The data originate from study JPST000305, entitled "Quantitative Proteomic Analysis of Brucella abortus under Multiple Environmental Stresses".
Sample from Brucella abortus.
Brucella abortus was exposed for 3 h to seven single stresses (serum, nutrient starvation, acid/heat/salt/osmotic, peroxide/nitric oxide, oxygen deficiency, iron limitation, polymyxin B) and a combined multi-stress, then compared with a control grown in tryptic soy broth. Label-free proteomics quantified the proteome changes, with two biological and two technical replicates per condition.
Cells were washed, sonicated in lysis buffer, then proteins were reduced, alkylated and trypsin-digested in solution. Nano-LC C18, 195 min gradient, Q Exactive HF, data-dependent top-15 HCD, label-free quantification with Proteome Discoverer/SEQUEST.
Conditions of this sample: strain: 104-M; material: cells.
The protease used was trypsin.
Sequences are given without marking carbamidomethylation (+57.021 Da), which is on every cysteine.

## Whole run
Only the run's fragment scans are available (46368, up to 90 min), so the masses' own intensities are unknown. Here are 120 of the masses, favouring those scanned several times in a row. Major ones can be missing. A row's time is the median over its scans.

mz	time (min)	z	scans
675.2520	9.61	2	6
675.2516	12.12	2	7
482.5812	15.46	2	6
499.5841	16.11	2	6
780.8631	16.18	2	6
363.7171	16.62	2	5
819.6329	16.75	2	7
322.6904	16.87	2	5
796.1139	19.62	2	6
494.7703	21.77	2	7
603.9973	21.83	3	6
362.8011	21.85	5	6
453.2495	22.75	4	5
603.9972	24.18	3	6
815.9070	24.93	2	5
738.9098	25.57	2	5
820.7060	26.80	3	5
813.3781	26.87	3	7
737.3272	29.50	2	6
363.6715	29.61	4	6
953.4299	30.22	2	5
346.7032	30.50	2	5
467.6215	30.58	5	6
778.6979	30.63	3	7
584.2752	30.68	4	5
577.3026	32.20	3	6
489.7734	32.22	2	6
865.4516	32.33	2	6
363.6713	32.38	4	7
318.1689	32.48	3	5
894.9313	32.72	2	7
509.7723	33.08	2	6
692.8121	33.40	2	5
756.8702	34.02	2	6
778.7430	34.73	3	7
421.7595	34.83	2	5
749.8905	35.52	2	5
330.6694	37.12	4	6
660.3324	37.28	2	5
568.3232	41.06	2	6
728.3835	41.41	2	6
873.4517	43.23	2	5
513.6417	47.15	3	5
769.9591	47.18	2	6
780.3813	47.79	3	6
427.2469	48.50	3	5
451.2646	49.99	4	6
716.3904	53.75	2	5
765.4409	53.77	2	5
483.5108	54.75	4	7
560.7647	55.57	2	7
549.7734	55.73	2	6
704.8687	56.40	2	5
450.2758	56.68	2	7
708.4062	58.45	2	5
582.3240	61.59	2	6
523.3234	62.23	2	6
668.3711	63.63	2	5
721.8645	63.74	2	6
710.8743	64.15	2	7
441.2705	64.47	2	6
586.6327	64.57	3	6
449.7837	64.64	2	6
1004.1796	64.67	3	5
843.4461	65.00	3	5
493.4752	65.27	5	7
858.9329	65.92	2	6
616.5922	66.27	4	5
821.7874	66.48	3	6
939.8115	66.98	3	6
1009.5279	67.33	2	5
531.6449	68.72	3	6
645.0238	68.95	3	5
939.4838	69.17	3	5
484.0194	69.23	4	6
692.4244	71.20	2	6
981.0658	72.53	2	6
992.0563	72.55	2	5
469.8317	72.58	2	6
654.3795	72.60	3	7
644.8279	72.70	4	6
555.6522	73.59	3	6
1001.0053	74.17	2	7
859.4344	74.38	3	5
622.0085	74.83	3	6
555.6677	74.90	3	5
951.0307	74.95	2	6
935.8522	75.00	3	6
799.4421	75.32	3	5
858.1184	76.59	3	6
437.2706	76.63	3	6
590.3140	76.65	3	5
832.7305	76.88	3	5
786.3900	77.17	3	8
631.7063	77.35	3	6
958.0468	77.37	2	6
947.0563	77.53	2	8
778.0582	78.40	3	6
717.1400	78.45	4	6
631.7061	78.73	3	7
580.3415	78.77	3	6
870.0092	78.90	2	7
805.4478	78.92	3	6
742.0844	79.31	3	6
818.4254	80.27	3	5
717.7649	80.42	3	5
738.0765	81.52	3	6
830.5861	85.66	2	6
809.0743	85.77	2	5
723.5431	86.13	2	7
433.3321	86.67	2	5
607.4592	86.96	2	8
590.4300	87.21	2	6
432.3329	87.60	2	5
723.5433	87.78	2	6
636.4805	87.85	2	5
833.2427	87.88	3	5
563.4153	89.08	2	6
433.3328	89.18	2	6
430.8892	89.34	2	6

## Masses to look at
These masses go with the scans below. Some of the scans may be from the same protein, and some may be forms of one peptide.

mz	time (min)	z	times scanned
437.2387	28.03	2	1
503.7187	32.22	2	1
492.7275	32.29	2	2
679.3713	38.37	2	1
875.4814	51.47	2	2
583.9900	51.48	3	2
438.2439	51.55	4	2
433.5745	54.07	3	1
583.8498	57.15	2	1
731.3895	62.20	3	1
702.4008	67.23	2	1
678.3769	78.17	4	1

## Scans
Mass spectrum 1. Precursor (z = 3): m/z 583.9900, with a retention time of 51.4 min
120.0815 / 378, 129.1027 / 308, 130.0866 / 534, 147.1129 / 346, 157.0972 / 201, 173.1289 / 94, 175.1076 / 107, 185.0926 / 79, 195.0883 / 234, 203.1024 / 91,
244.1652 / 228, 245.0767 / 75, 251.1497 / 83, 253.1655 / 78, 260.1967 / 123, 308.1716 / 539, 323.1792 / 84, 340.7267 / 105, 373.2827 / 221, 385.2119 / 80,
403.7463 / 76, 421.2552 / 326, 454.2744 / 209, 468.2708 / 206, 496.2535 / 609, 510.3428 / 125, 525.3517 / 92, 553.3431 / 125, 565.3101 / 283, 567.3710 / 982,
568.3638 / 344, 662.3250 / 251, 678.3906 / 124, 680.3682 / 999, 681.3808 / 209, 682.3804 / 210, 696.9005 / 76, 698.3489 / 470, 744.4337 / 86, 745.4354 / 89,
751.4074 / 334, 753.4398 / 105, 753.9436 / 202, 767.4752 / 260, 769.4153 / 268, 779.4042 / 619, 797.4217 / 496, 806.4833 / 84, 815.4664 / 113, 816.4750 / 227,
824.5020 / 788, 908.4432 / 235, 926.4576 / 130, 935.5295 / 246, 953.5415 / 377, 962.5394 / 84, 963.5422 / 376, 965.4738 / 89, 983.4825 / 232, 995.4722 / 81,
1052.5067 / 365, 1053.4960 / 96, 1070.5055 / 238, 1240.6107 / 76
Fragment assignments:
147.1129,y(1) +K
260.1967,y(2) +L
373.2827,y(3) +L
510.3428,y(4) +H
567.3710,y(5) +G
340.7267,y(6)++ +I
767.4752,y(7) +S
824.5020,y(8) +G
953.5415,y(9) +E
696.9005,y(13)++
753.4398,y(14)++ +I
245.0767,b(2) +ED
698.3489,b(6)
797.4217,b(7) +V
926.4576,b(8) +E
983.4825,b(9) +G
1070.5055,b(10) +S
1240.6107,b(12) +IG
129.1027,y(1)-H2O
130.0866,y(1)-NH3
806.4833,y(8)-H2O
403.7463,y(8)-H2O++
935.5295,y(9)-H2O
468.2708,y(9)-H2O++
744.4337,y(14)-H2O++
496.2535,b(4)-H2O
779.4042,b(7)-H2O
908.4432,b(8)-H2O
965.4738,b(9)-H2O
1052.5067,b(10)-H2O
1053.4960,b(10)-NH3
769.4153,a(7)
157.0972,int(PS-CO)
185.0926,int(PS)
195.0883,int(GH)
251.1497,int(HL)
308.1716,int(IGH)
421.2552,int(IGHL)
454.2744,int(IRPS)
Putative IDs:
1. EDIRPSVEGSIGHLLK | 99%

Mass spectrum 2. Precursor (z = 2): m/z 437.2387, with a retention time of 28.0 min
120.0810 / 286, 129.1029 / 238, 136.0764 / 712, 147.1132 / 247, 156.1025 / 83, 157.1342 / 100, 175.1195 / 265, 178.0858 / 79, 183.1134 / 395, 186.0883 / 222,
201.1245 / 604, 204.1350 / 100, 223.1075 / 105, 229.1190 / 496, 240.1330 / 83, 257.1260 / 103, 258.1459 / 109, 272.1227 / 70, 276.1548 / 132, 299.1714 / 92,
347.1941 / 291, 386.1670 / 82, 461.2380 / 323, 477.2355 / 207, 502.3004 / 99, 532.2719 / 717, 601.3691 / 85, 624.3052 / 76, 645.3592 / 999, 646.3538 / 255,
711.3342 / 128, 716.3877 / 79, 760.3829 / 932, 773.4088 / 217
Fragment assignments:
147.1132,y(1) +K
276.1548,y(2) +E
347.1941,y(3) +A
461.2380,y(4) +N
532.2719,y(5) +A
645.3592,y(6) +L
760.3829,y(7) +D
229.1190,b(2) +LD
129.1029,y(1)-H2O
258.1459,y(2)-H2O
201.1245,a(2)
186.0883,int(AN)
257.1260,int(ANA)
299.1714,int(LAN)
386.1670,int(ANAE)
Putative IDs:
1. LDLANAEK | 99%

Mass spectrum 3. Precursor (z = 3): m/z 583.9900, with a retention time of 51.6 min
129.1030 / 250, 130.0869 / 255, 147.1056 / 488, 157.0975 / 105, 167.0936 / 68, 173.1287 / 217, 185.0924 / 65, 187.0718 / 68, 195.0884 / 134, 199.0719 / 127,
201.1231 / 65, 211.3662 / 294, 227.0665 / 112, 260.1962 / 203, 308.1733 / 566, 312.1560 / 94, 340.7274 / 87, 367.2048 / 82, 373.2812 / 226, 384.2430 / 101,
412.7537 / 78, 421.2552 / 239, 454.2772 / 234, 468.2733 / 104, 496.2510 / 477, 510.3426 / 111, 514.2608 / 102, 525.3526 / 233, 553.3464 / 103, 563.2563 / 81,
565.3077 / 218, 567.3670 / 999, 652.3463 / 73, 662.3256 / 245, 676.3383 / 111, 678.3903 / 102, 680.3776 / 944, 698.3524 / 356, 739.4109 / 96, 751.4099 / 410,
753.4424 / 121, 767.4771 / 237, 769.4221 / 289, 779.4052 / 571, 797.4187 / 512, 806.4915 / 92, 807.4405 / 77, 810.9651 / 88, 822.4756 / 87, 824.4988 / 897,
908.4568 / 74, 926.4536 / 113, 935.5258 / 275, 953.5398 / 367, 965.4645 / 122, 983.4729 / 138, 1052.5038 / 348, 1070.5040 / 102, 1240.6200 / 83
Same precursor as scan 1 and at about the same time. Shared peaks include that scan's y(3), y(4), y(5), y(6)++, y(7), y(8), y(9) and y(14)++.
Fragment assignments:
260.1962,y(2) +LK
373.2812,y(3) +L
510.3426,y(4) +H
567.3670,y(5) +G
340.7274,y(6)++ +I
767.4771,y(7) +S
384.2430,y(7)++
824.4988,y(8) +G
412.7537,y(8)++
953.5398,y(9) +E
753.4424,y(14)++
810.9651,y(15)++ +D
514.2608,b(4)
698.3524,b(6) +PS
797.4187,b(7) +V
926.4536,b(8) +E
983.4729,b(9) +G
1070.5040,b(10) +S
1240.6200,b(12) +IG
129.1030,y(1)-H2O
130.0869,y(1)-NH3
806.4915,y(8)-H2O
935.5258,y(9)-H2O
468.2733,y(9)-H2O++
227.0665,b(2)-H2O
496.2510,b(4)-H2O
779.4052,b(7)-H2O
908.4568,b(8)-H2O
965.4645,b(9)-H2O
1052.5038,b(10)-H2O
769.4221,a(7)
157.0975,int(PS-CO)
167.0936,int(GH-CO)
173.1287,int(SI-CO)
185.0924,int(PS)
187.0718,int(EG)
195.0884,int(GH)
201.1231,int(SI)
308.1733,int(IGH)
421.2552,int(IGHL)
454.2772,int(IRPS)
Putative IDs:
1. EDIRPSVEGSIGHLLK | 99%

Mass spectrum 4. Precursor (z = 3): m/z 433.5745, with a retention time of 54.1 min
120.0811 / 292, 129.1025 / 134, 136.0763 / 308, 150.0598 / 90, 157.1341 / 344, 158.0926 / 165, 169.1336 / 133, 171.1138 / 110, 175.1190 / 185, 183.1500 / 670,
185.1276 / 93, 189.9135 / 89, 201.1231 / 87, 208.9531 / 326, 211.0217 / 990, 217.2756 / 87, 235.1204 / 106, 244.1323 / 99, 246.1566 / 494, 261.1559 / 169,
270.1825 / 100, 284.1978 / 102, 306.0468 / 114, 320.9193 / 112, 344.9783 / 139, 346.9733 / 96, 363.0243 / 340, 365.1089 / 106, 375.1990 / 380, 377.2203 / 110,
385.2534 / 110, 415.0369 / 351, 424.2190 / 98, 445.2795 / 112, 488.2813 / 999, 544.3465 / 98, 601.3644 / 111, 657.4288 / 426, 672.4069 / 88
Fragment assignments:
175.1190,y(1) +R
246.1566,y(2) +A
375.1990,y(3) +E
488.2813,y(4) +L
601.3644,y(5) +I
672.4069,y(6) +A
185.1276,b(2) +AL
158.0926,y(1)-NH3
424.2190,b(5)-NH3
157.1341,a(2)
Putative IDs:
1. ALNAAADAILEAR | 99%

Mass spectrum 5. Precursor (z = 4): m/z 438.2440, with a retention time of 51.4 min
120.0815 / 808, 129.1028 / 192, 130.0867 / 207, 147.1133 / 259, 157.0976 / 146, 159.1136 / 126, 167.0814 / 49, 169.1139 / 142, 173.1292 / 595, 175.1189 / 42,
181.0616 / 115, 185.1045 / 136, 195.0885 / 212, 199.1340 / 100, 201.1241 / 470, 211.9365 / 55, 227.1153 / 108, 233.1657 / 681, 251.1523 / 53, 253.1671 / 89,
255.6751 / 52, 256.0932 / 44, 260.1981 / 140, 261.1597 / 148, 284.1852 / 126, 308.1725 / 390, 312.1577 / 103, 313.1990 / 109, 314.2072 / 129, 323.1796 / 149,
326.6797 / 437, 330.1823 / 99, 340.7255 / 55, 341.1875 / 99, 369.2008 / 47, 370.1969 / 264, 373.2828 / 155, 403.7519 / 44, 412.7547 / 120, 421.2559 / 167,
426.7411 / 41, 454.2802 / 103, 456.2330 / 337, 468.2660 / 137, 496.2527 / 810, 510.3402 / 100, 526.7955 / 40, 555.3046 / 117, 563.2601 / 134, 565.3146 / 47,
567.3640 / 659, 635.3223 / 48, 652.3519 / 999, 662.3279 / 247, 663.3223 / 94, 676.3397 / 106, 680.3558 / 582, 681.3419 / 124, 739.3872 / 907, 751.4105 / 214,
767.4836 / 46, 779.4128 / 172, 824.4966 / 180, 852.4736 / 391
The same neutral mass as scan 1, at another charge and at about the same time. Recurring here: scan 1's y(1), y(2), y(3), y(4), y(5), y(6)++, y(7) and y(8).
Fragment assignments:
147.1133,y(1) +K
260.1981,y(2) +L
373.2828,y(3) +L
510.3402,y(4) +H
255.6751,y(4)++
567.3640,y(5) +G
284.1852,y(5)++
340.7255,y(6)++ +I
767.4836,y(7) +S
824.4966,y(8) +G
412.7547,y(8)++
129.1028,y(1)-H2O
130.0867,y(1)-NH3
403.7519,y(8)-H2O++
468.2660,y(9)-H2O++
496.2527,b(4)-H2O
779.4128,b(7)-H2O
308.1725,int(IGH)
421.2559,int(IGHL)
454.2802,int(IRPS)
Putative IDs:
1. EDIRPSVEGSIGHLLK | 99%
Another precursor seems to contribute: LFSLISPVSHGR, charge 3, m/z 438.25; its peaks: y(1) 175.1189, b(2) 261.1597, y(3) 369.2008, y(4) 456.2330, y(5) 555.3046, y(6) 652.3519, y(7) 739.3872, y(8) 852.4736

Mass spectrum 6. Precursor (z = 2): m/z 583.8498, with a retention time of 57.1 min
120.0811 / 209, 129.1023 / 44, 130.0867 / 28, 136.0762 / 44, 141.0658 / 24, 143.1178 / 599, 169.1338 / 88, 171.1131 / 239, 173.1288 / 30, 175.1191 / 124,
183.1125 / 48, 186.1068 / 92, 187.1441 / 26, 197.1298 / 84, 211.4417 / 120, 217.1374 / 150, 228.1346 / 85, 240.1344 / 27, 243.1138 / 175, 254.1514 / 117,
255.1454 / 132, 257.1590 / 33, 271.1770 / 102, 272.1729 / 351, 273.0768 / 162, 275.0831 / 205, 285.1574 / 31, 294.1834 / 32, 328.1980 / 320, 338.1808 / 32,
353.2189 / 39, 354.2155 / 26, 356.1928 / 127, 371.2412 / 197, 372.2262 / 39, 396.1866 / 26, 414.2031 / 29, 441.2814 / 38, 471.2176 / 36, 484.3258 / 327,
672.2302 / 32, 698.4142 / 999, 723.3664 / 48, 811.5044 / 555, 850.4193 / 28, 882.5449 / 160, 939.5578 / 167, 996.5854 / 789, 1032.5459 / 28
Fragment assignments:
175.1191,y(1) +R
272.1729,y(2) +P
371.2412,y(3) +V
484.3258,y(4) +I
698.4142,y(6) +DV
811.5044,y(7) +I
882.5449,y(8) +A
939.5578,y(9) +G
996.5854,y(10) +G
171.1131,b(2) +GL
228.1346,b(3) +G
285.1574,b(4) +G
356.1928,b(5) +A
255.1454,y(2)-NH3
354.2155,y(3)-NH3
338.1808,b(5)-H2O
143.1178,a(2)
257.1590,a(4)
328.1980,a(5)
169.1338,int(VP-CO)
197.1298,int(VP)
Putative IDs:
1. GLGGAIDVIVPR | 99%

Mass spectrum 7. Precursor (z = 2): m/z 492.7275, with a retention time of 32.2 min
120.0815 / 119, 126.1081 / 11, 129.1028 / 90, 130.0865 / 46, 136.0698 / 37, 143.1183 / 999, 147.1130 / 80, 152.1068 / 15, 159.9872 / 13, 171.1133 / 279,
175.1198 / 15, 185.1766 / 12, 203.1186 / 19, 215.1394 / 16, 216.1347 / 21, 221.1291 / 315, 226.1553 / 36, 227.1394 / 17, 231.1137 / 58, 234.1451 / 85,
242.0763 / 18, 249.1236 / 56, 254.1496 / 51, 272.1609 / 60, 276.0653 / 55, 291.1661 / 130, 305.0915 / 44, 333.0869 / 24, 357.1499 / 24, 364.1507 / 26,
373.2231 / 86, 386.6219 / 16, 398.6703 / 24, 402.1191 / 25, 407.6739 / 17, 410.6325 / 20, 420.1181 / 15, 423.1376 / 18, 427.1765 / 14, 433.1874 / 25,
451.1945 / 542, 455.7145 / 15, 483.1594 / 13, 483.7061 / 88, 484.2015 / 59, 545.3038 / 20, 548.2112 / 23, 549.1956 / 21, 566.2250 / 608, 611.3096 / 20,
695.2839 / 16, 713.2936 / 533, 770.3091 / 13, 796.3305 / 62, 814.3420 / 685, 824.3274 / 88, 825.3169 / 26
Fragment assignments:
147.1130,y(1) +K
234.1451,y(2) +S
291.1661,y(3) +G
451.1945,y(4) +C
566.2250,y(5) +D
713.2936,y(6) +F
357.1499,y(6)++
814.3420,y(7) +T
407.6739,y(7)++
171.1133,b(2) +GL
272.1609,b(3) +T
129.1028,y(1)-H2O
130.0865,y(1)-NH3
216.1347,y(2)-H2O
433.1874,y(4)-H2O
548.2112,y(5)-H2O
549.1956,y(5)-NH3
695.2839,y(6)-H2O
796.3305,y(7)-H2O
398.6703,y(7)-H2O++
254.1496,b(3)-H2O
143.1183,a(2)
215.1394,int(LT)
221.1291,int(TF-CO)
231.1137,int(TF-H2O)
249.1236,int(TF)
276.0653,int(DC)
305.0915,int(CGS)
333.0869,int(DCG)
364.1507,int(TFD)
420.1181,int(DCGS)
120.0815,F immonium
Putative IDs:
1. GLTFDCGSK | 99%

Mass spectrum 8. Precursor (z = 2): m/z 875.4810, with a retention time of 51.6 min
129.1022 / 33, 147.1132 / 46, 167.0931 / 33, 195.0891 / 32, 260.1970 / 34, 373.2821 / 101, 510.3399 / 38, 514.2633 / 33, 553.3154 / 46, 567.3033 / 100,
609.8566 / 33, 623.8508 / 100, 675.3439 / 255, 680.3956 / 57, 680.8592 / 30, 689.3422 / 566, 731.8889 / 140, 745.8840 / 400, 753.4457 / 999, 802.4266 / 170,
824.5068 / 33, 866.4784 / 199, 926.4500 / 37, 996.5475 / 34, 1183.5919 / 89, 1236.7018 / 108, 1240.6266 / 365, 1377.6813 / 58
The same neutral mass as scan 5, at another charge and at about the same time. Shared peaks include scan 5's y(1), y(2), y(3), y(4) and y(8).
Fragment assignments:
147.1132,y(1) +K
260.1970,y(2) +L
373.2821,y(3) +L
510.3399,y(4) +H
824.5068,y(8)
1236.7018,y(12)
753.4457,y(14)++ +IR
514.2633,b(4)
926.4500,b(8)
1183.5919,b(11) +GSI
1240.6266,b(12) +G
1377.6813,b(13) +H
689.3422,b(13)++
745.8840,b(14)++ +L
802.4266,b(15)++ +L
129.1022,y(1)-H2O
866.4784,p-H2O++
167.0931,int(GH-CO)
195.0891,int(GH)
Putative IDs:
1. EDIRPSVEGSIGHLLK | 99%

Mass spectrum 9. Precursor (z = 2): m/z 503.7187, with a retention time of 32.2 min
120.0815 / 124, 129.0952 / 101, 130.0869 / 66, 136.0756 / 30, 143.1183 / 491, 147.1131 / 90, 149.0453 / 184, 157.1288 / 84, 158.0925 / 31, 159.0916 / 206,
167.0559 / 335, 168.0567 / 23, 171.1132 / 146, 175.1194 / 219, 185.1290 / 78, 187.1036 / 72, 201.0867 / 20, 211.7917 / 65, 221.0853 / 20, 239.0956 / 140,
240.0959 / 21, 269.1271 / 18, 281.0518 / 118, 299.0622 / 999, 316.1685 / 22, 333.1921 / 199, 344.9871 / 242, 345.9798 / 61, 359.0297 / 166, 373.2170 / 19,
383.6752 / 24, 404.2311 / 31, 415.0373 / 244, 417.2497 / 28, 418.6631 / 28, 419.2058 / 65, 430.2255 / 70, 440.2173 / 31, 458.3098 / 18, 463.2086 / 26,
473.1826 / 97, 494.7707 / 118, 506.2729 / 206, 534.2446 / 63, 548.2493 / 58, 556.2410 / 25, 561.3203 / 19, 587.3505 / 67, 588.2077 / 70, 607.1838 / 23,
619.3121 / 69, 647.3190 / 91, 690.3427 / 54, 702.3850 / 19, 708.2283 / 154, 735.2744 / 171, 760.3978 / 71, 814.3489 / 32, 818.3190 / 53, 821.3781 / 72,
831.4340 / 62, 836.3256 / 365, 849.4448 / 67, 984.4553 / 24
Against scan 7, the neutral mass is about 21.98 Da heavier. Shared peaks include scan 7's b(2) and y(1). Shifted by that mass, divided by the ion's charge: scan 7's y(5) to 588.2077, y(6) to 735.2744, y(7) to 836.3256, y(7)++ to 418.6631.
Fragment assignments:
147.1131,y(1) +K
588.2077,y(5)
735.2744,y(6) +F
836.3256,y(7) +T
418.6631,y(7)++
171.1132,b(2) +GL
556.2410,b(5) +TFD(+21.98)
130.0869,y(1)-NH3
818.3190,y(7)-H2O
143.1183,a(2)
120.0815,F immonium
Putative IDs:
1. GLTFDCGSK with a sodium ion in place of a proton (+21.982 Da); the site is not settled | 90%

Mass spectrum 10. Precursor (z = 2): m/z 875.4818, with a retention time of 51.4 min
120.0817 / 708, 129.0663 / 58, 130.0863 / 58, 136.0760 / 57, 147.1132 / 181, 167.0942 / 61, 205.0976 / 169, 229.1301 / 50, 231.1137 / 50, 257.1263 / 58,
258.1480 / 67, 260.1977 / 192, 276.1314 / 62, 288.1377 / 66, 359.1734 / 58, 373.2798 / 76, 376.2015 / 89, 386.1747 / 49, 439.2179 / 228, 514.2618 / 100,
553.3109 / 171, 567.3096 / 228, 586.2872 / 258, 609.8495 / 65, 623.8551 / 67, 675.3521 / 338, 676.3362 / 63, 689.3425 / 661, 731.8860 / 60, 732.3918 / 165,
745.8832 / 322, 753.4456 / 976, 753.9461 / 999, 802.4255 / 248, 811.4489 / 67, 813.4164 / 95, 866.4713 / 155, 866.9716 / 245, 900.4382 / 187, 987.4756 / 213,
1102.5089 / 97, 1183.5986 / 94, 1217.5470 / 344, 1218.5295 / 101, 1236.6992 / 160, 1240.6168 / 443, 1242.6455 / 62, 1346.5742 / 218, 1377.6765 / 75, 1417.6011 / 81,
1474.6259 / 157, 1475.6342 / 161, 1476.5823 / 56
The same neutral mass as scan 1, in a different charge state and at about the same time. Recurring here: that scan's b(12), y(1), y(2), y(3) and y(14)++.
Fragment assignments:
147.1132,y(1) +K
260.1977,y(2) +L
373.2798,y(3) +L
1236.6992,y(12)
753.4456,y(14)++ +IR
514.2618,b(4)
1183.5986,b(11)
1240.6168,b(12) +G
1377.6765,b(13) +H
689.3425,b(13)++
745.8832,b(14)++ +L
802.4255,b(15)++ +L
130.0863,y(1)-NH3
609.8495,y(12)-H2O++
866.4713,p-H2O++
866.9716,p-NH3++
753.9461,y(14)++ isotope
Putative IDs:
1. EDIRPSVEGSIGHLLK | 90%
Another precursor seems to contribute: GAFGAEDDSSGGIFYEK, charge 2, m/z 875.39; its peaks: b(2) 129.0663, y(3) 439.2179, y(4) 586.2872, y(7) 813.4164, y(9) 987.4756, y(10) 1102.5089, y(12) 1346.5742, y(14) 1474.6259

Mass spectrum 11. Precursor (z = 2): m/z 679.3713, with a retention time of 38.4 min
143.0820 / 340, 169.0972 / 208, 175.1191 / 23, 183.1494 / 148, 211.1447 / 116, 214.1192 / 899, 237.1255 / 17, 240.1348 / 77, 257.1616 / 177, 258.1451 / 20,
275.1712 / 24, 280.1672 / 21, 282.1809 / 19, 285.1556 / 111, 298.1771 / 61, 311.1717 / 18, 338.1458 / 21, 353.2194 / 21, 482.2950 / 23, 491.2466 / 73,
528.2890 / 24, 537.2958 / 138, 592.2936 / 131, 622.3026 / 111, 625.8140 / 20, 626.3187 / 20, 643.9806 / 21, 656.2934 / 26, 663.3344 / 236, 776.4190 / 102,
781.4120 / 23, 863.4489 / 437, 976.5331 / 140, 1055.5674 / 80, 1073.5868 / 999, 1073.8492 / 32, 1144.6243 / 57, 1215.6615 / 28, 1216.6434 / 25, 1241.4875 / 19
Fragment assignments:
275.1712,y(2) +QK
491.2466,y(4) +SE
592.2936,y(5) +T
663.3344,y(6) +A
776.4190,y(7) +I
863.4489,y(8) +S
976.5331,y(9) +L
1073.5868,y(10) +P
537.2958,y(10)++
1144.6243,y(11) +A
1215.6615,y(12) +A
143.0820,b(2) +AA
214.1192,b(3) +A
285.1556,b(4) +A
257.1616,y(2)-H2O
258.1451,y(2)-NH3
1055.5674,y(10)-H2O
528.2890,y(10)-H2O++
169.0972,int(AP)
183.1494,int(PL-CO)
211.1447,int(PL)
240.1348,int(AAP)
280.1672,int(PLS-H2O)
282.1809,int(APL)
298.1771,int(PLS)
311.1717,int(AAAP)
353.2194,int(AAPL)
482.2950,int(PLSIA)
Putative IDs:
1. AAAAPLSIATSEQK | 99%

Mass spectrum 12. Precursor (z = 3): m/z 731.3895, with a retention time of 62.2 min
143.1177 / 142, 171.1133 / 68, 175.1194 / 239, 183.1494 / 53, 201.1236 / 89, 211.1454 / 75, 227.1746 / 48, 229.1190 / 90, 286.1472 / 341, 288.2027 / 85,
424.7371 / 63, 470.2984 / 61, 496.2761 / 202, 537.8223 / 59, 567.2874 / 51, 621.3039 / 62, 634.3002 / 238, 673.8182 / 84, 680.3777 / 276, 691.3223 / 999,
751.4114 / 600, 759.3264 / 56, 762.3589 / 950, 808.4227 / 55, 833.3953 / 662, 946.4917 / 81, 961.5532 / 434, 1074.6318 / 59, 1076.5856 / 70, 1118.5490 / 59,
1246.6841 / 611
Fragment assignments:
175.1194,y(1) +R
288.2027,y(2) +I
634.3002,y(5) +GCE
691.3223,y(6) +G
762.3589,y(7) +A
833.3953,y(8) +A
171.1133,b(2) +AV
567.2874,b(6)
680.3777,b(7) +L
751.4114,b(8) +A
424.7371,b(9)++ +P
961.5532,b(10) +I
1074.6318,b(11) +L
537.8223,b(11)++
1246.6841,b(13) +GD
143.1177,a(2)
183.1494,int(PI-CO)
201.1236,int(DL-CO)
211.1454,int(PI)
227.1746,int(IL)
229.1190,int(DL)
496.2761,int(PILGD)
Putative IDs:
1. AVASTHLAPILGDLAAGGCEIR | 99%

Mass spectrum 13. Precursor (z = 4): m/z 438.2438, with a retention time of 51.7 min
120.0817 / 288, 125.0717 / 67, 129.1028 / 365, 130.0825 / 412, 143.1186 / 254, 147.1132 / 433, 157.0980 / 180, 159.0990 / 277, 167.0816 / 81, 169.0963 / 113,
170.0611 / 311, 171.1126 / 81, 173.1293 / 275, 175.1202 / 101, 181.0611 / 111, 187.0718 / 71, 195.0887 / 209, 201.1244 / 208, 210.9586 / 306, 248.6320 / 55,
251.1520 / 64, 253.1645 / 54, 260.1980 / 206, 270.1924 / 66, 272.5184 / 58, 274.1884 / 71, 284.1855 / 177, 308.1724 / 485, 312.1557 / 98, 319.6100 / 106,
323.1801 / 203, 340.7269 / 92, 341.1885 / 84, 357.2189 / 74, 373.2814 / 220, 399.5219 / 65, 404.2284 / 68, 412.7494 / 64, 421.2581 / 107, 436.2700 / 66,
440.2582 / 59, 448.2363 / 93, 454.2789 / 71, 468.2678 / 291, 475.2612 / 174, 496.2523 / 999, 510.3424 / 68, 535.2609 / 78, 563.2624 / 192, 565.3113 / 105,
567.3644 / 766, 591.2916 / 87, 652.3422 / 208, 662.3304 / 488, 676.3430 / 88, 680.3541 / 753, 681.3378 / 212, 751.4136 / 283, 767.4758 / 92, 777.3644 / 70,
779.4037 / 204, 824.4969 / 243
The same precursor as scan 5 and at about the same time. Recurring here: that scan's y(3), y(4), y(5), y(5)++, y(6)++, y(7), y(8) and y(8)++.
Fragment assignments:
147.1132,y(1) +K
260.1980,y(2) +L
373.2814,y(3) +L
510.3424,y(4) +H
567.3644,y(5) +G
284.1855,y(5)++
340.7269,y(6)++ +I
767.4758,y(7) +S
824.4969,y(8) +G
412.7494,y(8)++
129.1028,y(1)-H2O
468.2678,y(9)-H2O++
496.2523,b(4)-H2O
248.6320,b(4)-H2O++
779.4037,b(7)-H2O
308.1724,int(IGH)
421.2581,int(IGHL)
454.2789,int(IRPS)
Putative IDs:
1. EDIRPSVEGSIGHLLK | 99%

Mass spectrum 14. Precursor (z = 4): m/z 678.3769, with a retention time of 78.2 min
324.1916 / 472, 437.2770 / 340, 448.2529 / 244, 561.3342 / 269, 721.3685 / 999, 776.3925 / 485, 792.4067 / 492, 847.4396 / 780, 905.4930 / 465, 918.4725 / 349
Fragment assignments: no ion series assigned
Putative IDs: no reliable match

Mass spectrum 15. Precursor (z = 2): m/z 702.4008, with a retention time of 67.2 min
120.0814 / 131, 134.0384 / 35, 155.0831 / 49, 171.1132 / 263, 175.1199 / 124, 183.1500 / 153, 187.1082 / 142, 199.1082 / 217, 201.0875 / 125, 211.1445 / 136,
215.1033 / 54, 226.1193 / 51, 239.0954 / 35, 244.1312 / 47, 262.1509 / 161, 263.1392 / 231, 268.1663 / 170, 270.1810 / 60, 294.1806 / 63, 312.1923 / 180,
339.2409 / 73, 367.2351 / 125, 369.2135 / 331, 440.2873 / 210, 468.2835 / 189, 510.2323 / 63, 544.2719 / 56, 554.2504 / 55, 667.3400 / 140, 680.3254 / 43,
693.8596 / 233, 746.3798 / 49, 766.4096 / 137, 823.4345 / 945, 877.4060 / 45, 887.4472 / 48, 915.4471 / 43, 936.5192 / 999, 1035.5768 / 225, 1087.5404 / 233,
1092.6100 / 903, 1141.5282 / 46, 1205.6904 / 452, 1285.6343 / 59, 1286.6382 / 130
Fragment assignments:
175.1199,y(1) +R
262.1509,y(2) +S
554.2504,y(4) +YE
667.3400,y(5) +I
766.4096,y(6) +V
823.4345,y(7) +G
936.5192,y(8) +I
1035.5768,y(9) +V
1092.6100,y(10) +G
1205.6904,y(11) +L
199.1082,b(2) +TP
312.1923,b(3) +L
369.2135,b(4) +G
468.2835,b(5) +V
294.1806,b(3)-H2O
171.1132,a(2)
440.2873,a(5)
183.1500,int(PL-CO)
211.1445,int(PL)
268.1663,int(PLG)
270.1810,int(LGV)
367.2351,int(PLGV)
Putative IDs:
1. TPLGVIGVIYESR | 99%

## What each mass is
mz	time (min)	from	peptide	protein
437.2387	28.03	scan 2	LDLANAEK	proA
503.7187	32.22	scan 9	GLTFDCGSK with a sodium ion in place of a proton (+21.982 Da); the site is not settled	galU
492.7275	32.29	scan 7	GLTFDCGSK	galU
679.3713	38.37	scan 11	AAAAPLSIATSEQK	proA
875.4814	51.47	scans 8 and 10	EDIRPSVEGSIGHLLK	galU
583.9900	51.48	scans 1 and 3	EDIRPSVEGSIGHLLK	galU
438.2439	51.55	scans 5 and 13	EDIRPSVEGSIGHLLK	galU
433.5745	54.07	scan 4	ALNAAADAILEAR	proA
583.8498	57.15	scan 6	GLGGAIDVIVPR	proA
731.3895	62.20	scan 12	AVASTHLAPILGDLAAGGCEIR	proA
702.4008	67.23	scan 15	TPLGVIGVIYESR	proA
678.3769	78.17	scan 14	unknown	-

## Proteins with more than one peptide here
- Scans 1, 3, 5, 7, 8, 9, 10 and 13: 2 peptides of UTP--glucose-1-phosphate uridylyltransferase (galU, Q57A12). These scans cover residues 254-262 and 277-292 of its 297 residues.
- Scans 2, 4, 6, 11, 12 and 15: 6 peptides of Gamma-glutamyl phosphate reductase (proA, Q57B47). These scans cover residues 18-31, 34-46, 55-62, 117-129, 197-208 and 272-293 of its 421 residues.